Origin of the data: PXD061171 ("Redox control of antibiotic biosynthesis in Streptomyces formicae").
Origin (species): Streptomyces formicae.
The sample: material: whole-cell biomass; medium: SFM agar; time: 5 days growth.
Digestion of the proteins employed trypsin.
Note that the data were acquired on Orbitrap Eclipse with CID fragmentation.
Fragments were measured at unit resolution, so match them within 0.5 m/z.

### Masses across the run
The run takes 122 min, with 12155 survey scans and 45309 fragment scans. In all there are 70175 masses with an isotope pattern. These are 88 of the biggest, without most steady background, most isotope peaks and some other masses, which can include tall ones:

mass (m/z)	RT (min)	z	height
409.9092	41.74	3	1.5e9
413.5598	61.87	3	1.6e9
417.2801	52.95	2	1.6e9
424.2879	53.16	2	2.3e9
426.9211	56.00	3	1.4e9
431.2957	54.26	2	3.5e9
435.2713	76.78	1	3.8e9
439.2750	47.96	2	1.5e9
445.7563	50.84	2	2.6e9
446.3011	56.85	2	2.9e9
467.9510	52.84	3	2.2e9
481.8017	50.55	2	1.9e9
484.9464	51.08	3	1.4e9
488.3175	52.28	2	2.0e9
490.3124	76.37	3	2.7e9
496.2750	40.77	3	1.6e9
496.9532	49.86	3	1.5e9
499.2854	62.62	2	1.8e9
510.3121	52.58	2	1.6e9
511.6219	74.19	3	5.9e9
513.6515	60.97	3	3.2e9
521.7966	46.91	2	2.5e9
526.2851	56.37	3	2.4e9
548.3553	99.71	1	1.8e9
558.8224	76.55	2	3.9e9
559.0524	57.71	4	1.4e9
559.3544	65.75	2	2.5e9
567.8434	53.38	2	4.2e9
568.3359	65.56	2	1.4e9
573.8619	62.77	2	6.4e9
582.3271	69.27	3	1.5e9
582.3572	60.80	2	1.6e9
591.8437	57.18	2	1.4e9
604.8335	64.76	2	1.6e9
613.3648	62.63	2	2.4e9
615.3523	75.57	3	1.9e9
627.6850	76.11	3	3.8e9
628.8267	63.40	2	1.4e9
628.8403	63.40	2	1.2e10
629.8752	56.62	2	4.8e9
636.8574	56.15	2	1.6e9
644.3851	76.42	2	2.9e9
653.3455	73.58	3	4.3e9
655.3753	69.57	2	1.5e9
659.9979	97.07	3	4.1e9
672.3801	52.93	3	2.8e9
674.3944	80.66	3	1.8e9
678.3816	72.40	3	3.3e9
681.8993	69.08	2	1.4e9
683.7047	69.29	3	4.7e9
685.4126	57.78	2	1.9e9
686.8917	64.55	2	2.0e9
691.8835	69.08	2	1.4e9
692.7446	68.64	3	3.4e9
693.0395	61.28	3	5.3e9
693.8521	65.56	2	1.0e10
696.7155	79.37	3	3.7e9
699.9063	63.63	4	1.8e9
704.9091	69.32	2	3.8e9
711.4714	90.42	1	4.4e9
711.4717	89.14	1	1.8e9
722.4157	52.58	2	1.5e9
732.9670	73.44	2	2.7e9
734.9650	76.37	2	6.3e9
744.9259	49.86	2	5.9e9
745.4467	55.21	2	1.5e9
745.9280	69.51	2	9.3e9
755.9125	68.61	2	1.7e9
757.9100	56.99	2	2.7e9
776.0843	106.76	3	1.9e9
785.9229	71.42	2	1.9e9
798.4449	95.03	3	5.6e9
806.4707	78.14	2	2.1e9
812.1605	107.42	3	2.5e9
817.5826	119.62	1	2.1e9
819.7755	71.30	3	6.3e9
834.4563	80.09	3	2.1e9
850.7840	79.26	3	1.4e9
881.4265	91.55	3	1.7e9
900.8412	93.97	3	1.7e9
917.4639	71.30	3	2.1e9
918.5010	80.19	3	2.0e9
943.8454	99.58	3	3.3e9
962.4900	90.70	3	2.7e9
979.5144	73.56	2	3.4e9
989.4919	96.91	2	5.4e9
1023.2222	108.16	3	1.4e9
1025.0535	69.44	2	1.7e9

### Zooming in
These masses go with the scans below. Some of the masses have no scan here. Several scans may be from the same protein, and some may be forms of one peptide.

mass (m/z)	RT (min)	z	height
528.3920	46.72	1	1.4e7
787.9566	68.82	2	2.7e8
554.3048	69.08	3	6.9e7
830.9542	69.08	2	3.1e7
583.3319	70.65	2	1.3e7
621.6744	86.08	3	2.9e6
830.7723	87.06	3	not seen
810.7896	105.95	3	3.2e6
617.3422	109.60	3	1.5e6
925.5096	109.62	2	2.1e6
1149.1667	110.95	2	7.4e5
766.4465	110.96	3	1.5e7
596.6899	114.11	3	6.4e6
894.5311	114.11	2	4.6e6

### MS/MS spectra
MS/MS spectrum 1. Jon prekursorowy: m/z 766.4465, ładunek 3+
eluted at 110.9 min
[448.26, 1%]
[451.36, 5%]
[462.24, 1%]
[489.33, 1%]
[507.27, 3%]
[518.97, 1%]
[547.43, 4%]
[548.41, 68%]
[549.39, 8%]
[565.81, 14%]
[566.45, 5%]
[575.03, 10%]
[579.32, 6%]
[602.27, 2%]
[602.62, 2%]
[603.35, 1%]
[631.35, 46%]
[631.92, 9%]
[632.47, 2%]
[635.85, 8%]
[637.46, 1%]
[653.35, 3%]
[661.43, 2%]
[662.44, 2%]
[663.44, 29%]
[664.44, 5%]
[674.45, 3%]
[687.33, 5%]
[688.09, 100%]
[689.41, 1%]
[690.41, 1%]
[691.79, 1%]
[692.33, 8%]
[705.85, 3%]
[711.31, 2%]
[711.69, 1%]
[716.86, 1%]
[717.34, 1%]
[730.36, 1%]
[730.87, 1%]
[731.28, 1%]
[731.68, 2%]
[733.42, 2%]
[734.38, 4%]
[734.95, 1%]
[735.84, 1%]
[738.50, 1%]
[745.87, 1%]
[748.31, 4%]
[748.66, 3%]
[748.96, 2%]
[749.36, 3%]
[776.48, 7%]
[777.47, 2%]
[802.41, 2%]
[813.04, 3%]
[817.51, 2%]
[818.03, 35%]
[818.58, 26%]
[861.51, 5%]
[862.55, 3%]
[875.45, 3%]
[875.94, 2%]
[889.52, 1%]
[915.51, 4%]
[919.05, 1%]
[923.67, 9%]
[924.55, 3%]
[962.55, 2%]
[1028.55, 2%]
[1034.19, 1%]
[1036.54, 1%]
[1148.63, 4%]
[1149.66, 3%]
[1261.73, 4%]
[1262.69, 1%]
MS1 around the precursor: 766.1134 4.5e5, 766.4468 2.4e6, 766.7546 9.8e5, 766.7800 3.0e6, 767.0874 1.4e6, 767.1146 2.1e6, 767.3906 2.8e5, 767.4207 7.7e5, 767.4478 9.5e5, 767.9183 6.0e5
Ions assigned:
451.36 → y1 +K[TMTpro]
548.41 → y2 +P
663.44 → y3 +D
776.48 → y4 +L
923.67 → y5 +F
861.51 → b5
1148.63 → b8 +TSV
575.03 → b8++
1261.73 → b9 +L
631.35 → b9++
688.09 → b10++ +L
875.45 → b13++ +FLD
565.81 → b8-H2O++
507.27 → a2
818.03 → y12++ or b12++
549.39 → y2 13C
664.44 → y3 13C
777.47 → y4 13C
924.55 → y5 13C
1262.69 → b9 13C
Best hit: [TMTpro]-DDQVVTSVLLFLDPK[TMTpro]
How sure: 0.99
Competing matches: none
Protein: Long-chain-fatty-acid--CoA ligase (KY5_6717, A0A291QJX0)

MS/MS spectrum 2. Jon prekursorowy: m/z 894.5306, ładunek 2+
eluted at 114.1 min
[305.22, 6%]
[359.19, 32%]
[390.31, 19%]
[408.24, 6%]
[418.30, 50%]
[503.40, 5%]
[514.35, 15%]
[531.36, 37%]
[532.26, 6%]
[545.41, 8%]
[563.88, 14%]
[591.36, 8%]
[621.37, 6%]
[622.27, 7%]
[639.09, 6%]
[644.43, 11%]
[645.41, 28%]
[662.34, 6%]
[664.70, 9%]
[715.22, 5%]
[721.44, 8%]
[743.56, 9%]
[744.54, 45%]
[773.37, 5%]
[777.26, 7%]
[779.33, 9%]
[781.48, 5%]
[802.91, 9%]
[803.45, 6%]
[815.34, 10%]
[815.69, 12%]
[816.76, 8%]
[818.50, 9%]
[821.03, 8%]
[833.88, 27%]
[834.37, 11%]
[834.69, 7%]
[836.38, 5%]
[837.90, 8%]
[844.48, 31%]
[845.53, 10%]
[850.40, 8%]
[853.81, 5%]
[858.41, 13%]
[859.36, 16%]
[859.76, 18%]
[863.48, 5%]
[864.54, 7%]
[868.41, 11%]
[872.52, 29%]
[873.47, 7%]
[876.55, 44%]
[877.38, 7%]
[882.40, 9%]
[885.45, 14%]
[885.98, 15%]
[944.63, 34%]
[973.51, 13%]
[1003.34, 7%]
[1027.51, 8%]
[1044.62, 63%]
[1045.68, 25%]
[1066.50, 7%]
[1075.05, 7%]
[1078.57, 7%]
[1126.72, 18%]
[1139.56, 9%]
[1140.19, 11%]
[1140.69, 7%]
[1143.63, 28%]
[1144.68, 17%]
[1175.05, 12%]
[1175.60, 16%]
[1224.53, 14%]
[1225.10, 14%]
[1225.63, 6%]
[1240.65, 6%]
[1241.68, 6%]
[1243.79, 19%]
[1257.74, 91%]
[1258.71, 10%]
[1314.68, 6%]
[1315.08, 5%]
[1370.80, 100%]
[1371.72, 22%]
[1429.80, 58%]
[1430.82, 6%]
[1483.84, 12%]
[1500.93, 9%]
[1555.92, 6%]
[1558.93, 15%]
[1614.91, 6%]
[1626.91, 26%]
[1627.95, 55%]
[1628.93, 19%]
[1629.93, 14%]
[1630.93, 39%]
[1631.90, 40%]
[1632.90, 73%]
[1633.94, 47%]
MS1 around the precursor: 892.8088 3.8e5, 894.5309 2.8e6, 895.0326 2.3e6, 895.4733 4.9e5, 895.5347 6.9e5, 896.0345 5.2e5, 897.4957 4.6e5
Ions assigned:
359.19 → y3 +ALR
545.41 → y5 +AD
644.43 → y6 +V
743.56 → y7 +V
844.48 → y8 +T
973.51 → y9 +E
1044.62 → y10 +A
1143.63 → y11 +V
1257.74 → y12 +N
1370.80 → y13 +I
418.30 → b1 +[TMTpro]-L
531.36 → b2 +I
645.41 → b3 +N
744.54 → b4 +V
815.69 → b5 +A
944.63 → b6 +E
1045.68 → b7 +T
1243.79 → b9 +VV
1314.68 → b10 +A
1429.80 → b11 +D
1500.93 → b12 +A
1240.65 → y12-NH3
1126.72 → b8-H2O
1483.84 → b12-NH3
390.31 → a1
503.40 → a2
885.45 → prec-H2O++
532.26 → b2 13C
816.76 → b5 13C
845.53 → y8 13C
1258.71 → y12 13C
1371.72 → y13 13C
1430.82 → b11 13C
Best hit: [TMTpro]-LINVAETVVADALR
How sure: 0.99
Competing matches: none
Protein: phosphoenolpyruvate--glycerone phosphotransferase (KY5_0811, A0A291Q277)

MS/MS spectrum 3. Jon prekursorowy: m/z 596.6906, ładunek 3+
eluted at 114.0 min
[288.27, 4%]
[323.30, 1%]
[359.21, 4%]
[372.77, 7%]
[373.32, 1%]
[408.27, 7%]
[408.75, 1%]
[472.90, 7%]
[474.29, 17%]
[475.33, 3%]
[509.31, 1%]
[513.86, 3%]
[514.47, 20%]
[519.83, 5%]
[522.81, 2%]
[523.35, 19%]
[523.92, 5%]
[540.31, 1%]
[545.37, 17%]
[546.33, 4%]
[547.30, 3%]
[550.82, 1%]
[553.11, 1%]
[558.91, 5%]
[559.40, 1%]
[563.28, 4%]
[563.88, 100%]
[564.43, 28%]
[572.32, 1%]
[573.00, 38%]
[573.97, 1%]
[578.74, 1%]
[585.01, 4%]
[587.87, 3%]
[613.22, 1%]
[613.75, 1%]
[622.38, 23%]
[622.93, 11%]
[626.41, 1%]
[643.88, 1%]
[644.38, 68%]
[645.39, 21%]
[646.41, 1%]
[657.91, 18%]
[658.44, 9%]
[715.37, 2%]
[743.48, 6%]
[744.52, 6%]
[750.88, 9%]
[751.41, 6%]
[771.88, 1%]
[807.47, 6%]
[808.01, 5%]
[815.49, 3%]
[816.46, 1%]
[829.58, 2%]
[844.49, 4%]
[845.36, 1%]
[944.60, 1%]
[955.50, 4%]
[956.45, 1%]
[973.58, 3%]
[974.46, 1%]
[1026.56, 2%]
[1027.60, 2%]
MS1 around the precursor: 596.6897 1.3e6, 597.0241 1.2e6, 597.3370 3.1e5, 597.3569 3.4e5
The same neutral mass as scan 2, in a different charge state and at about the same time. Shared peaks include scan 2's b4, b5, y3, y5, y6, y7, y8 and y9.
Ions assigned:
288.27 → y2 +LR
359.21 → y3 +A
474.29 → y4 +D
545.37 → y5 +A
644.38 → y6 +V
743.48 → y7 +V
844.49 → y8 +T
973.58 → y9 +E
744.52 → b4
815.49 → b5 +A
573.00 → b8++ +ETV
622.38 → b9++ +V
657.91 → b10++ +A
715.37 → b11++ +D
750.88 → b12++ +A
807.47 → b13++ +L
955.50 → y9-H2O
514.47 → b7-H2O++ or y10-NH3++
475.33 → y4 13C
546.33 → y5 13C
816.46 → b5 13C
845.36 → y8 13C
956.45 → y9-H2O 13C
974.46 → y9 13C
Best hit: [TMTpro]-LINVAETVVADALR
How sure: 0.99
Competing matches: none
Protein: phosphoenolpyruvate--glycerone phosphotransferase (KY5_0811, A0A291Q277)

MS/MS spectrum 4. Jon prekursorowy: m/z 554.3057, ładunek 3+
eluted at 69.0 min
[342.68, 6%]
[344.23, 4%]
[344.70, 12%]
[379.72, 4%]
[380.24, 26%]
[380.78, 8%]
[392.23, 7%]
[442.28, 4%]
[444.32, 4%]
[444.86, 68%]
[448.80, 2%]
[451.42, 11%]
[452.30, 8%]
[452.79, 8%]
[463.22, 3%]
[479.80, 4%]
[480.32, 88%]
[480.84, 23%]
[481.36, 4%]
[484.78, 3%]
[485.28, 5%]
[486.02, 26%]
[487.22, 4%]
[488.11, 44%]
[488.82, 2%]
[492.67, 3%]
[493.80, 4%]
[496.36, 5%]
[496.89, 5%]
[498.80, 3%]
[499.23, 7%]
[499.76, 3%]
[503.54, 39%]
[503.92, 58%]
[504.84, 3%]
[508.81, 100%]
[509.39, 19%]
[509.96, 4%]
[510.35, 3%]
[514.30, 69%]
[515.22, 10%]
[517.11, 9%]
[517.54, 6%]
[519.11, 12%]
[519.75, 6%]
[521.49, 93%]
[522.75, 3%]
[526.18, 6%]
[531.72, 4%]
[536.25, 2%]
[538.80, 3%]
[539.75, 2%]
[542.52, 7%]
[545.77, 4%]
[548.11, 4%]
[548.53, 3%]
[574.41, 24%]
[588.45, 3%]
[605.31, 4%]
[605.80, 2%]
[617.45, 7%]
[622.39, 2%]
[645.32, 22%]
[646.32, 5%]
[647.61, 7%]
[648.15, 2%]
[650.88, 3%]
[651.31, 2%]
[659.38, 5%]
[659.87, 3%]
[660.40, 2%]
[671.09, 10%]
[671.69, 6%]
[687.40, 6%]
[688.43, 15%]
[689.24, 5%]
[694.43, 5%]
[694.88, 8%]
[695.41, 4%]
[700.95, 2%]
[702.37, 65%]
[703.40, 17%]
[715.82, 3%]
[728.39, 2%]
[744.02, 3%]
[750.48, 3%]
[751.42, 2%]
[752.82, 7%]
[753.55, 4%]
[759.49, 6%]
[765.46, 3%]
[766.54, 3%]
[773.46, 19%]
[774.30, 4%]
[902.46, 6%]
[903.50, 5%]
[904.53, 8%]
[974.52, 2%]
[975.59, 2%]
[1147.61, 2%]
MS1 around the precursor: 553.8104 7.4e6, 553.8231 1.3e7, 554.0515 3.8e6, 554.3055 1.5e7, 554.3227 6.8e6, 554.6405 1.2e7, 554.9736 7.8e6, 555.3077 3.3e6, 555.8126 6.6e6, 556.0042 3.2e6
Ions assigned:
514.30 → y4
645.32 → y5 +M
702.37 → y6 +G
773.46 → y7 +A
902.46 → y8 +E
617.45 → b4
688.43 → b5 +A
344.70 → b5++
759.49 → b6 +A
380.24 → b6++
444.86 → b7++ +E
480.32 → b8++ +A
508.81 → b9++ +G
1147.61 → b10 +M
574.41 → b10++
515.22 → y4 13C
646.32 → y5 13C
689.24 → b5 13C
703.40 → y6 13C
774.30 → y7 13C
Best hit: [TMTpro]-IAGAAAEAGMPLER
How sure: 0.99
Competing matches: none
Protein: phosphoenolpyruvate--glycerone phosphotransferase (KY5_0811, A0A291Q277)

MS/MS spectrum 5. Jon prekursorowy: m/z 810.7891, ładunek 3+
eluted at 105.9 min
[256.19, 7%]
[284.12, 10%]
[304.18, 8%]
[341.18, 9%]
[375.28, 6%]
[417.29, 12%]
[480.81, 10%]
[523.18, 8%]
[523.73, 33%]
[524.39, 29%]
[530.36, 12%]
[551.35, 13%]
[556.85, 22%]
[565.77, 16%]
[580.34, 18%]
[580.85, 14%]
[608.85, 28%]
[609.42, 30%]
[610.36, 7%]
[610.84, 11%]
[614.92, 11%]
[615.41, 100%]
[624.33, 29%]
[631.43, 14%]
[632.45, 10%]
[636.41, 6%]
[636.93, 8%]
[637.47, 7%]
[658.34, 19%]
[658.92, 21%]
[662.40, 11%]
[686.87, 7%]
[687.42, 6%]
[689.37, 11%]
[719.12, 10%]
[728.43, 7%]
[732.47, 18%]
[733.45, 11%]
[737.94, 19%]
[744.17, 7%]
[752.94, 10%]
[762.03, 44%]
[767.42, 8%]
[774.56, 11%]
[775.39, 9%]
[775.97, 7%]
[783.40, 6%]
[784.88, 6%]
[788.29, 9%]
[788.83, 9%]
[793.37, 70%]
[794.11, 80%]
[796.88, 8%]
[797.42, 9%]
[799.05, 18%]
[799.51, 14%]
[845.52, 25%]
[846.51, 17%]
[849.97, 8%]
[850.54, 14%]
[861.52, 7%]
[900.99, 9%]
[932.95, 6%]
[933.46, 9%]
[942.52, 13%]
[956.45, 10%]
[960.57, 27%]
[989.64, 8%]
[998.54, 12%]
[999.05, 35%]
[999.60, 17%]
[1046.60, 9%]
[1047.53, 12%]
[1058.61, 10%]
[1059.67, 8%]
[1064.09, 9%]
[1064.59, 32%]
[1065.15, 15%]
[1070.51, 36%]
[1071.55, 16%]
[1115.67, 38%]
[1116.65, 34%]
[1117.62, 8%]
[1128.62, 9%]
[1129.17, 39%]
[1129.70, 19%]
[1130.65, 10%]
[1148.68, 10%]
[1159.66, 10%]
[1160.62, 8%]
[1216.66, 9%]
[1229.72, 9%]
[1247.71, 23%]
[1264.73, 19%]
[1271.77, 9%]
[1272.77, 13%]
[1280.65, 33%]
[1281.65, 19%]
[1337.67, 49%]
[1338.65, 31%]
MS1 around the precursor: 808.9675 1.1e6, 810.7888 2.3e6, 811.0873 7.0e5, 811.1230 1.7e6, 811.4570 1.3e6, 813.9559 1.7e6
Ions assigned:
304.18 → y2 +ER
417.29 → y3 +L
530.36 → y4 +L
631.43 → y5 +T
732.47 → y6 +T
845.52 → y7 +L
1058.61 → y9 +NV
1115.67 → y10 +G
1271.77 → y12 +GV
636.41 → y12++
689.37 → b4
861.52 → b6 +GD
989.64 → b7 +Q
1046.60 → b8 +G
1159.66 → b9 +L
1216.66 → b10 +G
608.85 → b10++
658.34 → b11++ +V
686.87 → b12++ +G
744.17 → b13++ +N
793.37 → b14++ +V
849.97 → b15++ +L
1064.59 → b19++
1128.62 → b20++ +E
728.43 → b5-H2O
1059.67 → y9 13C
1116.65 → y10 13C
1160.62 → b9 13C
Best hit: [TMTpro]-AELAGDQGLGVGNVLTTLLER
How sure: 0.90
Competing matches: none
Protein: Long-chain-fatty-acid--CoA ligase (KY5_6717, A0A291QJX0)

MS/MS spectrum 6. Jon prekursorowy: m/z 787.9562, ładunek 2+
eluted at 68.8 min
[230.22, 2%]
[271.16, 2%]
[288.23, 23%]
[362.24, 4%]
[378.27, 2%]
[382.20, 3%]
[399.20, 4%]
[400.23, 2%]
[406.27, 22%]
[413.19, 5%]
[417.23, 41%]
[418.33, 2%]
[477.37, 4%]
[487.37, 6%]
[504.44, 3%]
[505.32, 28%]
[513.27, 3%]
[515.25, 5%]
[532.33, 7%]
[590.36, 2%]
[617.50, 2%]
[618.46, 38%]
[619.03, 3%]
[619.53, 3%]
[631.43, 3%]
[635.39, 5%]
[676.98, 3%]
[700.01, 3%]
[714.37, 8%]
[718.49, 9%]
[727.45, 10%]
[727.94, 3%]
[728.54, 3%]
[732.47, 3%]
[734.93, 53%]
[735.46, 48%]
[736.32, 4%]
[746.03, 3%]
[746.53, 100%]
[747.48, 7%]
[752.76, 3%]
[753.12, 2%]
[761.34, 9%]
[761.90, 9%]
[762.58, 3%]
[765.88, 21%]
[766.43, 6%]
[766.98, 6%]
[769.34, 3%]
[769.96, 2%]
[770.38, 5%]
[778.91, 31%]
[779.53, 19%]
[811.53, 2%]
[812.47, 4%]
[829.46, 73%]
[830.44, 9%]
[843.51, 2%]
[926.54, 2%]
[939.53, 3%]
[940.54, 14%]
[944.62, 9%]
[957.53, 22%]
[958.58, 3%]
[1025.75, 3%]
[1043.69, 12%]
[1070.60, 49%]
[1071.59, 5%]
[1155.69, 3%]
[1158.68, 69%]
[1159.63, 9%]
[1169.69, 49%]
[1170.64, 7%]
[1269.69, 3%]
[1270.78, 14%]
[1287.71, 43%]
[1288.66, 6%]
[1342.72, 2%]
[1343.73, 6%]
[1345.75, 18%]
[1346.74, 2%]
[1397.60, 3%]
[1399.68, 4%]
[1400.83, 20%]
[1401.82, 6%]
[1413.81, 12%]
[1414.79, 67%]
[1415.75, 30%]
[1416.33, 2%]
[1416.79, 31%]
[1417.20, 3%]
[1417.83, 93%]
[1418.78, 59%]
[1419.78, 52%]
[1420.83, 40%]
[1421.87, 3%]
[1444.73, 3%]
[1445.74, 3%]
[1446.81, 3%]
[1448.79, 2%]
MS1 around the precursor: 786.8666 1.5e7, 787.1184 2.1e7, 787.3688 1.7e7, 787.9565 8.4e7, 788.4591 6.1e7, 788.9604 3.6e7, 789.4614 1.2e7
Ions assigned:
288.23 → y2 +LR
417.23 → y3 +E
532.33 → y4 +D
631.43 → y5 +V
732.47 → y6 +T
829.46 → y7 +P
957.53 → y8 +Q
1070.60 → y9 +L
1169.69 → y10 +V
406.27 → b1 +[TMTpro]-T
505.32 → b2 +V
618.46 → b3 +L
746.53 → b4 +Q
843.51 → b5 +P
944.62 → b6 +T
1043.69 → b7 +V
1158.68 → b8 +D
1287.71 → b9 +E
1400.83 → b10 +L
271.16 → y2-NH3
399.20 → y3-H2O
515.25 → y4-NH3
714.37 → y6-H2O
811.53 → y7-H2O
812.47 → y7-NH3
939.53 → y8-H2O
940.54 → y8-NH3
487.37 → b2-H2O
926.54 → b6-H2O
1025.75 → b7-H2O
1269.69 → b9-H2O
1270.78 → b9-NH3
378.27 → a1
477.37 → a2
590.36 → a3
718.49 → a4
778.91 → prec-H2O++
418.33 → y3 13C
747.48 → b4 13C
830.44 → y7 13C
958.58 → y8 13C
1071.59 → y9 13C
1159.63 → b8 13C
1170.64 → y10 13C
1288.66 → b9 13C
1401.82 → b10 13C
Best hit: [TMTpro]-TVLQPTVDELR
How sure: 0.99
Competing matches: none
Protein: Phosphoribosylamine--glycine ligase (purD, A0A291QBS9)

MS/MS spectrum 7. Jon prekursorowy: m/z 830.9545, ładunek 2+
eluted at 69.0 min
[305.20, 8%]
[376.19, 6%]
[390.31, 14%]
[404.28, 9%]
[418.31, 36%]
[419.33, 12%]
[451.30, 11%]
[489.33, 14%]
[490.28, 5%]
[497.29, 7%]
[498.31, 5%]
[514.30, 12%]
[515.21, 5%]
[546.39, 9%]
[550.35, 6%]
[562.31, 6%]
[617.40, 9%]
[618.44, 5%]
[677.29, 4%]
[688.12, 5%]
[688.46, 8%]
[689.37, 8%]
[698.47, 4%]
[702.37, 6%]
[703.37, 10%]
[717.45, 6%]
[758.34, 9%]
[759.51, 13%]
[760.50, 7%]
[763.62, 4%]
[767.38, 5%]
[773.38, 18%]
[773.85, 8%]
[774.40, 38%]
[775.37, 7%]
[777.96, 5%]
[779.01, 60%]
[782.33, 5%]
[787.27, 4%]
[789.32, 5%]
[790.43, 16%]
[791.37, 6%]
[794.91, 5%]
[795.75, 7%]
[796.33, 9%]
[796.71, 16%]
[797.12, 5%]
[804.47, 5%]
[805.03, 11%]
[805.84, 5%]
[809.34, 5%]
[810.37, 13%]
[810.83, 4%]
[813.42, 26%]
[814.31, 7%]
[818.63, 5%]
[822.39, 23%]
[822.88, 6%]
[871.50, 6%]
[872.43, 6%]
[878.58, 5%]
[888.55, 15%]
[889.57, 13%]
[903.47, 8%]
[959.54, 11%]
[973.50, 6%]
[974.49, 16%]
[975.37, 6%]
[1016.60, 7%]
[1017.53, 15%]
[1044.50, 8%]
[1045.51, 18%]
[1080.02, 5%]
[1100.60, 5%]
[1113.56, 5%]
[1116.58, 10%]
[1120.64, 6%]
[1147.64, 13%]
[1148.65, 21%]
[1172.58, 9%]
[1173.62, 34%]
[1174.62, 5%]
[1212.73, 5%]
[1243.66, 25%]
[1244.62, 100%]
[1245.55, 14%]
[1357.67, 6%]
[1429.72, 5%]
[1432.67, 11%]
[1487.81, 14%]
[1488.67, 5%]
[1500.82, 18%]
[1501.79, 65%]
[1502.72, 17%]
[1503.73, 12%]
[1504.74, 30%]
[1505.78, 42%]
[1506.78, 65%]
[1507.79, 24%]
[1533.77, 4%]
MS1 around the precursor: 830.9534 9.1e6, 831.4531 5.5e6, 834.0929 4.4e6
The same neutral mass as scan 4, at another charge and at about the same time. The peaks in common include that scan's b4, b5, b6, b10, y4, y6 and y7.
Ions assigned:
514.30 → y4
702.37 → y6 +GM
773.38 → y7 +A
973.50 → y9 +AE
1044.50 → y10 +A
1172.58 → y12 +GA
1243.66 → y13 +A
418.31 → b1 +[TMTpro]-I
489.33 → b2 +A
546.39 → b3 +G
617.40 → b4 +A
688.46 → b5 +A
759.51 → b6 +A
888.55 → b7 +E
959.54 → b8 +A
1016.60 → b9 +G
1147.64 → b10 +M
1244.62 → b11 +P
1357.67 → b12 +L
497.29 → y4-NH3
390.31 → a1
419.33 → b1 13C
490.28 → b2 13C
515.21 → y4 13C
760.50 → b6 13C
1245.55 → b11 13C
Best hit: [TMTpro]-IAGAAAEAGMPLER
How sure: 0.99
Competing matches: none
Protein: phosphoenolpyruvate--glycerone phosphotransferase (KY5_0811, A0A291Q277)

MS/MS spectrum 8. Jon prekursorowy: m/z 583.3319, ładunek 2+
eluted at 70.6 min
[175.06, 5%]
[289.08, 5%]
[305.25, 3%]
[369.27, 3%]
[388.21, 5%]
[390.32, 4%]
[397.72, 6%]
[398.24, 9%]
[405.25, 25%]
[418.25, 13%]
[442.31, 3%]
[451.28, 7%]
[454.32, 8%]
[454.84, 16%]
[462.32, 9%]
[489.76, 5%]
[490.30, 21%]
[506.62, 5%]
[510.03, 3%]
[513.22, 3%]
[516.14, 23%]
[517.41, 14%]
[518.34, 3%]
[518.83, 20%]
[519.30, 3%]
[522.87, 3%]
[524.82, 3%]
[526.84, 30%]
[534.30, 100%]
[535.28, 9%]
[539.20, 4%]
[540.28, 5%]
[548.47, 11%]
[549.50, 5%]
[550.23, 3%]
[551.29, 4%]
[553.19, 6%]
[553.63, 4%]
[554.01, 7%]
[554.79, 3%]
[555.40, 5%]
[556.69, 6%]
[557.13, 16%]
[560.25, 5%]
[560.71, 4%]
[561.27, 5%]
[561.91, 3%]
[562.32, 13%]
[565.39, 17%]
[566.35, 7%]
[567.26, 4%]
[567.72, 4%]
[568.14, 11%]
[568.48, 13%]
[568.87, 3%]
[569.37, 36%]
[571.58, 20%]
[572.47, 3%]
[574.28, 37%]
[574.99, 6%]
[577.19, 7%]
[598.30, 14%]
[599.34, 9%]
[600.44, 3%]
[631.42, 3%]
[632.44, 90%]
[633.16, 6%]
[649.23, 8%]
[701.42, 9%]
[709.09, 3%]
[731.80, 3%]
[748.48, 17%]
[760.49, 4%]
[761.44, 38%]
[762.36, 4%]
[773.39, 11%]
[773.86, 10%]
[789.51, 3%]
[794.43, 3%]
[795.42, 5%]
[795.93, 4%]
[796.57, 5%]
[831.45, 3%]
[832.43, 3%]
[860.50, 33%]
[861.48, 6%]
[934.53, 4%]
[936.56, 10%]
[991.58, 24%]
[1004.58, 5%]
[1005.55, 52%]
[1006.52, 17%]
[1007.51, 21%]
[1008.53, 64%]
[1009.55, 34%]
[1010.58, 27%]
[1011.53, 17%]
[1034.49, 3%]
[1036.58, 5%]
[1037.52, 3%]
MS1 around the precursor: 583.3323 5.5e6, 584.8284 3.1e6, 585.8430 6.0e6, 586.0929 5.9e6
Ions assigned:
175.06 → y1 +R
405.25 → y3 +VM
534.30 → y4 +E
649.23 → y5 +D
748.48 → y6 +V
418.25 → b1 +[TMTpro]-L
517.41 → b2 +V
632.44 → b3 +D
761.44 → b4 +E
860.50 → b5 +V
991.58 → b6 +M
388.21 → y3-NH3
390.32 → a1
574.28 → prec-H2O++
518.34 → b2 13C
535.28 → y4 13C
762.36 → b4 13C
861.48 → b5 13C
Best hit: [TMTpro]-LVDEVMR
How sure: 0.99
Competing matches: none
Protein: Phosphoribosylamine--glycine ligase (purD, A0A291QBS9)

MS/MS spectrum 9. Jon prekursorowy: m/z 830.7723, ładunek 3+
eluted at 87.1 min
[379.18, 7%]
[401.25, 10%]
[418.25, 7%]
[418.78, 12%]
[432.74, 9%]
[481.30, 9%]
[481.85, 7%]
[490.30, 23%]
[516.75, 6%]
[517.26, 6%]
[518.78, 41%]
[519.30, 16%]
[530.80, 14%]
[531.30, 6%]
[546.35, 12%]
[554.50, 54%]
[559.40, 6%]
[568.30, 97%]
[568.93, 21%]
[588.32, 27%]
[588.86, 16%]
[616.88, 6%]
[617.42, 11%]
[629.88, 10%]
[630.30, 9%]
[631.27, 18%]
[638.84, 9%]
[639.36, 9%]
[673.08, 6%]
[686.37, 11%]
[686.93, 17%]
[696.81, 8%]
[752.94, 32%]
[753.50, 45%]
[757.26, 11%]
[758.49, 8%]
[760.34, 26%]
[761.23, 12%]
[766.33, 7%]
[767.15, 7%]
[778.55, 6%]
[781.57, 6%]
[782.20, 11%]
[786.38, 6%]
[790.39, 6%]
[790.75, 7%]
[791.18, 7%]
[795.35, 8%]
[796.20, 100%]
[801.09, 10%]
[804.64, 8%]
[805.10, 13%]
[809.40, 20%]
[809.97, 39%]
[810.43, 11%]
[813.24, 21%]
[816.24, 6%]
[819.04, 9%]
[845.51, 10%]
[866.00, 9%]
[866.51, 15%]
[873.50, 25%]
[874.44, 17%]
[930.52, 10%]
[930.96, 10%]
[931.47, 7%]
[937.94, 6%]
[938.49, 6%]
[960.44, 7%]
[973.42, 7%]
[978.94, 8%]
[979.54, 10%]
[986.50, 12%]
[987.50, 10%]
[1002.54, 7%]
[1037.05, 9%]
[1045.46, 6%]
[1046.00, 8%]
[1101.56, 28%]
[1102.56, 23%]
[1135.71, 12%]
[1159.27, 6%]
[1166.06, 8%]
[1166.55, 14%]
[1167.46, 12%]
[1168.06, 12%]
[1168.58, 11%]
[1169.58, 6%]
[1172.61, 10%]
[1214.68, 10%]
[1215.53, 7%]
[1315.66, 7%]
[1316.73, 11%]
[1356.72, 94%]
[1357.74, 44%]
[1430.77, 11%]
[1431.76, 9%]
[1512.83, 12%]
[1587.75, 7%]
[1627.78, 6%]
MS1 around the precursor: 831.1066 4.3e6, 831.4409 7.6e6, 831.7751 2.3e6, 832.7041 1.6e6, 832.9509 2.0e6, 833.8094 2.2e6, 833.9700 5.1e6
Ions assigned:
401.25 → y3 +PER
631.27 → y5 +TE
760.34 → y6 +E
873.50 → y7 +I
986.50 → y8 +I
1101.56 → y9 +D
1214.68 → y10 +L
1315.66 → y11 +T
1430.77 → y12 +D
418.25 → b1 +[TMTpro]-I
519.30 → b2 +T
379.18 → b4++ +TH
481.30 → b6++ +FG
530.80 → b7++ +V
588.32 → b8++ +D
638.84 → b9++ +T
752.94 → b11++ +LD
809.40 → b12++ +I
866.00 → b13++ +I
930.96 → b14++ +E
1046.00 → b16++ +TE
629.88 → b9-H2O++
761.23 → y6 13C
874.44 → y7 13C
1102.56 → y9 13C
1215.53 → y10 13C
1431.76 → y12 13C
Best hit: [TMTpro]-ITTHFGVDTLDIIETEPER
How sure: 0.99
Competing matches: none
Protein: ATP-dependent RecD2 DNA helicase (recD2, A0A291Q7Z1)

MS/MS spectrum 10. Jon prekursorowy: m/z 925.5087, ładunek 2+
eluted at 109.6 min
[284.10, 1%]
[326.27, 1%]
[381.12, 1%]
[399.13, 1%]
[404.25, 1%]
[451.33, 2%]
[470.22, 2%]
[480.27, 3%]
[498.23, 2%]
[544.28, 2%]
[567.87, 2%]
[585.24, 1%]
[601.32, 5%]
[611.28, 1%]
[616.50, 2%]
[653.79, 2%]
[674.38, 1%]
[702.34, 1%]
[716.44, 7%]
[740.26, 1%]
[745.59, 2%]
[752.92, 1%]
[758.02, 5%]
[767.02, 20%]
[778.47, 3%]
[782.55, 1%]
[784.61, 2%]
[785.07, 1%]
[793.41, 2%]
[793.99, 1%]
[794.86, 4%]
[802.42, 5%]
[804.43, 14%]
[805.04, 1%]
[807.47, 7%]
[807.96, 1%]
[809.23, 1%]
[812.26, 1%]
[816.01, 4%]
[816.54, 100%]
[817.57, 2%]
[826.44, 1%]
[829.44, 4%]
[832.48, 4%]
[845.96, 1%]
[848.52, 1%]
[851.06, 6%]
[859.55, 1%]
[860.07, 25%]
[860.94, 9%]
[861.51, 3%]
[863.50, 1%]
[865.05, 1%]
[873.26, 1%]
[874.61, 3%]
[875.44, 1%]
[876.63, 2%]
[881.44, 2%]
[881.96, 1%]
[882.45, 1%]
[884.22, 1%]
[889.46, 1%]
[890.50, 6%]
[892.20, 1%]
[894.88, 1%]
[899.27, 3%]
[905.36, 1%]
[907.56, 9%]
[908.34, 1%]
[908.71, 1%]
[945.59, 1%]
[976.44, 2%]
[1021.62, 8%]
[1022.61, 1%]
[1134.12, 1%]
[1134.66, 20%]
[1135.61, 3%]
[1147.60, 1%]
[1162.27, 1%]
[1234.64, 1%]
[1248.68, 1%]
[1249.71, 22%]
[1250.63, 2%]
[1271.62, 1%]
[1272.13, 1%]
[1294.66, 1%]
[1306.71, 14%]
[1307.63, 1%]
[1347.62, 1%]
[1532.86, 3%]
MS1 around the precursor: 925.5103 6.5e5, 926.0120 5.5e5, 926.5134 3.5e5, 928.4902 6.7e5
Ions assigned:
544.28 → y5
601.32 → y6 +G
716.44 → y7 +D
829.44 → y8 +L
616.50 → b3 +[TMTpro]-VVI
745.59 → b4 +E
874.61 → b5 +E
1021.62 → b6 +F
1134.66 → b7 +L
1249.71 → b8 +D
1306.71 → b9 +G
1532.86 → b11 +PE
875.44 → b5 13C
1022.61 → b6 13C
1135.61 → b7 13C
1250.63 → b8 13C
1307.63 → b9 13C
Best hit: [TMTpro]-VVIEEFLDGPEVSL
How sure: 0.99
Competing matches: none
Protein: Phosphoribosylamine--glycine ligase (purD, A0A291QBS9)

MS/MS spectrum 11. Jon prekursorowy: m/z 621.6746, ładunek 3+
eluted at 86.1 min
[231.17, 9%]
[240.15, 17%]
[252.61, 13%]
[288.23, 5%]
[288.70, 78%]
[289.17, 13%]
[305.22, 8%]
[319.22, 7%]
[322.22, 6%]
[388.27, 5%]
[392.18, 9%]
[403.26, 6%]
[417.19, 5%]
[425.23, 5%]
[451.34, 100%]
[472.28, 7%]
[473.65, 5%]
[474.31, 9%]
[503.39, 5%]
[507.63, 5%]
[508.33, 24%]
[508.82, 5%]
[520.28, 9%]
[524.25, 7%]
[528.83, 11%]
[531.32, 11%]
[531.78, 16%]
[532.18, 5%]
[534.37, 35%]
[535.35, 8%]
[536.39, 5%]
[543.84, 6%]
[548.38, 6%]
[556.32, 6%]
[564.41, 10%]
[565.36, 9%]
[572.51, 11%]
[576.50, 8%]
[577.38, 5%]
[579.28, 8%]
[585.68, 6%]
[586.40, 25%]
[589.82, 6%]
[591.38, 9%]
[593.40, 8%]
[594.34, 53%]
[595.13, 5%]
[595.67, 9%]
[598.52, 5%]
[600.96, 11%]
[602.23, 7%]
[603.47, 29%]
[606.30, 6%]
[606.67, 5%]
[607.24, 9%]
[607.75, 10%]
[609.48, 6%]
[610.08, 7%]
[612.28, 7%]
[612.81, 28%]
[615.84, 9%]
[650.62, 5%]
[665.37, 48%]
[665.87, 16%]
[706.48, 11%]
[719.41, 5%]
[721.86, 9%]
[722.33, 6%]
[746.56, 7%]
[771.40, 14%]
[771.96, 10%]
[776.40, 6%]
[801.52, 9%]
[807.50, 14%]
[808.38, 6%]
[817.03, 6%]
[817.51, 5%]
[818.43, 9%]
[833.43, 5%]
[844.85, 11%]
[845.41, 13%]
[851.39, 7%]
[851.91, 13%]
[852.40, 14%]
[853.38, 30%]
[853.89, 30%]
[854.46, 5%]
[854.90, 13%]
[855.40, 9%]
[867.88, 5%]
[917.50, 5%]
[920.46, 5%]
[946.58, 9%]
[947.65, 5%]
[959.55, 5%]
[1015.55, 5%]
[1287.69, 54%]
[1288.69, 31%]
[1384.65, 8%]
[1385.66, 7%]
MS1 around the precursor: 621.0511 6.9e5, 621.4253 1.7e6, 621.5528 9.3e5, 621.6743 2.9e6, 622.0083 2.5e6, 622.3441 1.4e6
Ions assigned:
322.22 → y2 +FR
534.37 → y4 +LV
706.48 → y6 +GD
807.50 → y7 +T
920.46 → y8 +L
1287.69 → y11 +GYF
231.17 → b1++ +[TMTpro]-R
576.50 → b2 +D
288.70 → b2++
472.28 → b5++ +GYF
528.83 → b6++ +L
665.37 → b9++ +TGD
721.86 → b10++ +L
771.40 → b11++ +V
845.41 → b12++ +F
305.22 → y2-NH3
403.26 → y3-H2O
548.38 → a2
535.35 → y4 13C
808.38 → y7 13C
1288.69 → y11 13C
Best hit: [TMTpro]-RDGYFLTGDLVFR
How sure: 0.99
Competing matches: none
Protein: Long-chain-fatty-acid--CoA ligase (KY5_6717, A0A291QJX0)

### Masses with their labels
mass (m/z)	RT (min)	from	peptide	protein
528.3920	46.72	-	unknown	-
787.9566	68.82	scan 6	[TMTpro]-TVLQPTVDELR	purD
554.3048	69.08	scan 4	[TMTpro]-IAGAAAEAGMPLER	phosphoenolpyruvate--glycerone phosphotransferase (A0A291Q277)
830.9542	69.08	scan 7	[TMTpro]-IAGAAAEAGMPLER	phosphoenolpyruvate--glycerone phosphotransferase (A0A291Q277)
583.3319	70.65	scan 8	[TMTpro]-LVDEVMR	purD
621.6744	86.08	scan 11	[TMTpro]-RDGYFLTGDLVFR	Long-chain-fatty-acid--CoA ligase (A0A291QJX0)
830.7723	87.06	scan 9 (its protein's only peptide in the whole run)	[TMTpro]-ITTHFGVDTLDIIETEPER	recD2 (rests on one peptide)
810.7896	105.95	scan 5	[TMTpro]-AELAGDQGLGVGNVLTTLLER	Long-chain-fatty-acid--CoA ligase (A0A291QJX0)
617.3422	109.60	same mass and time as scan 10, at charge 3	[TMTpro]-VVIEEFLDGPEVSL	purD
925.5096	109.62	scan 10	[TMTpro]-VVIEEFLDGPEVSL	purD
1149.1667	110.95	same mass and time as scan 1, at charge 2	[TMTpro]-DDQVVTSVLLFLDPK[TMTpro]	Long-chain-fatty-acid--CoA ligase (A0A291QJX0)
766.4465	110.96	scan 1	[TMTpro]-DDQVVTSVLLFLDPK[TMTpro]	Long-chain-fatty-acid--CoA ligase (A0A291QJX0)
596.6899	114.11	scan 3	[TMTpro]-LINVAETVVADALR	phosphoenolpyruvate--glycerone phosphotransferase (A0A291Q277)
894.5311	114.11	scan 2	[TMTpro]-LINVAETVVADALR	phosphoenolpyruvate--glycerone phosphotransferase (A0A291Q277)

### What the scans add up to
- Scans 1, 5 and 11: 3 peptides of Long-chain-fatty-acid--CoA ligase (KY5_6717, A0A291QJX0). These scans cover residues 8-28, 404-416 and 467-481 of its 548 residues.
- Scans 2, 3, 4 and 7: 2 peptides of phosphoenolpyruvate--glycerone phosphotransferase (KY5_0811, A0A291Q277). These scans cover residues 4-17 and 159-172 of its 330 residues.
- Scans 6, 8 and 10: 3 peptides of Phosphoribosylamine--glycine ligase (purD, A0A291QBS9). These scans cover residues 221-234 and 280-297 of its 480 residues.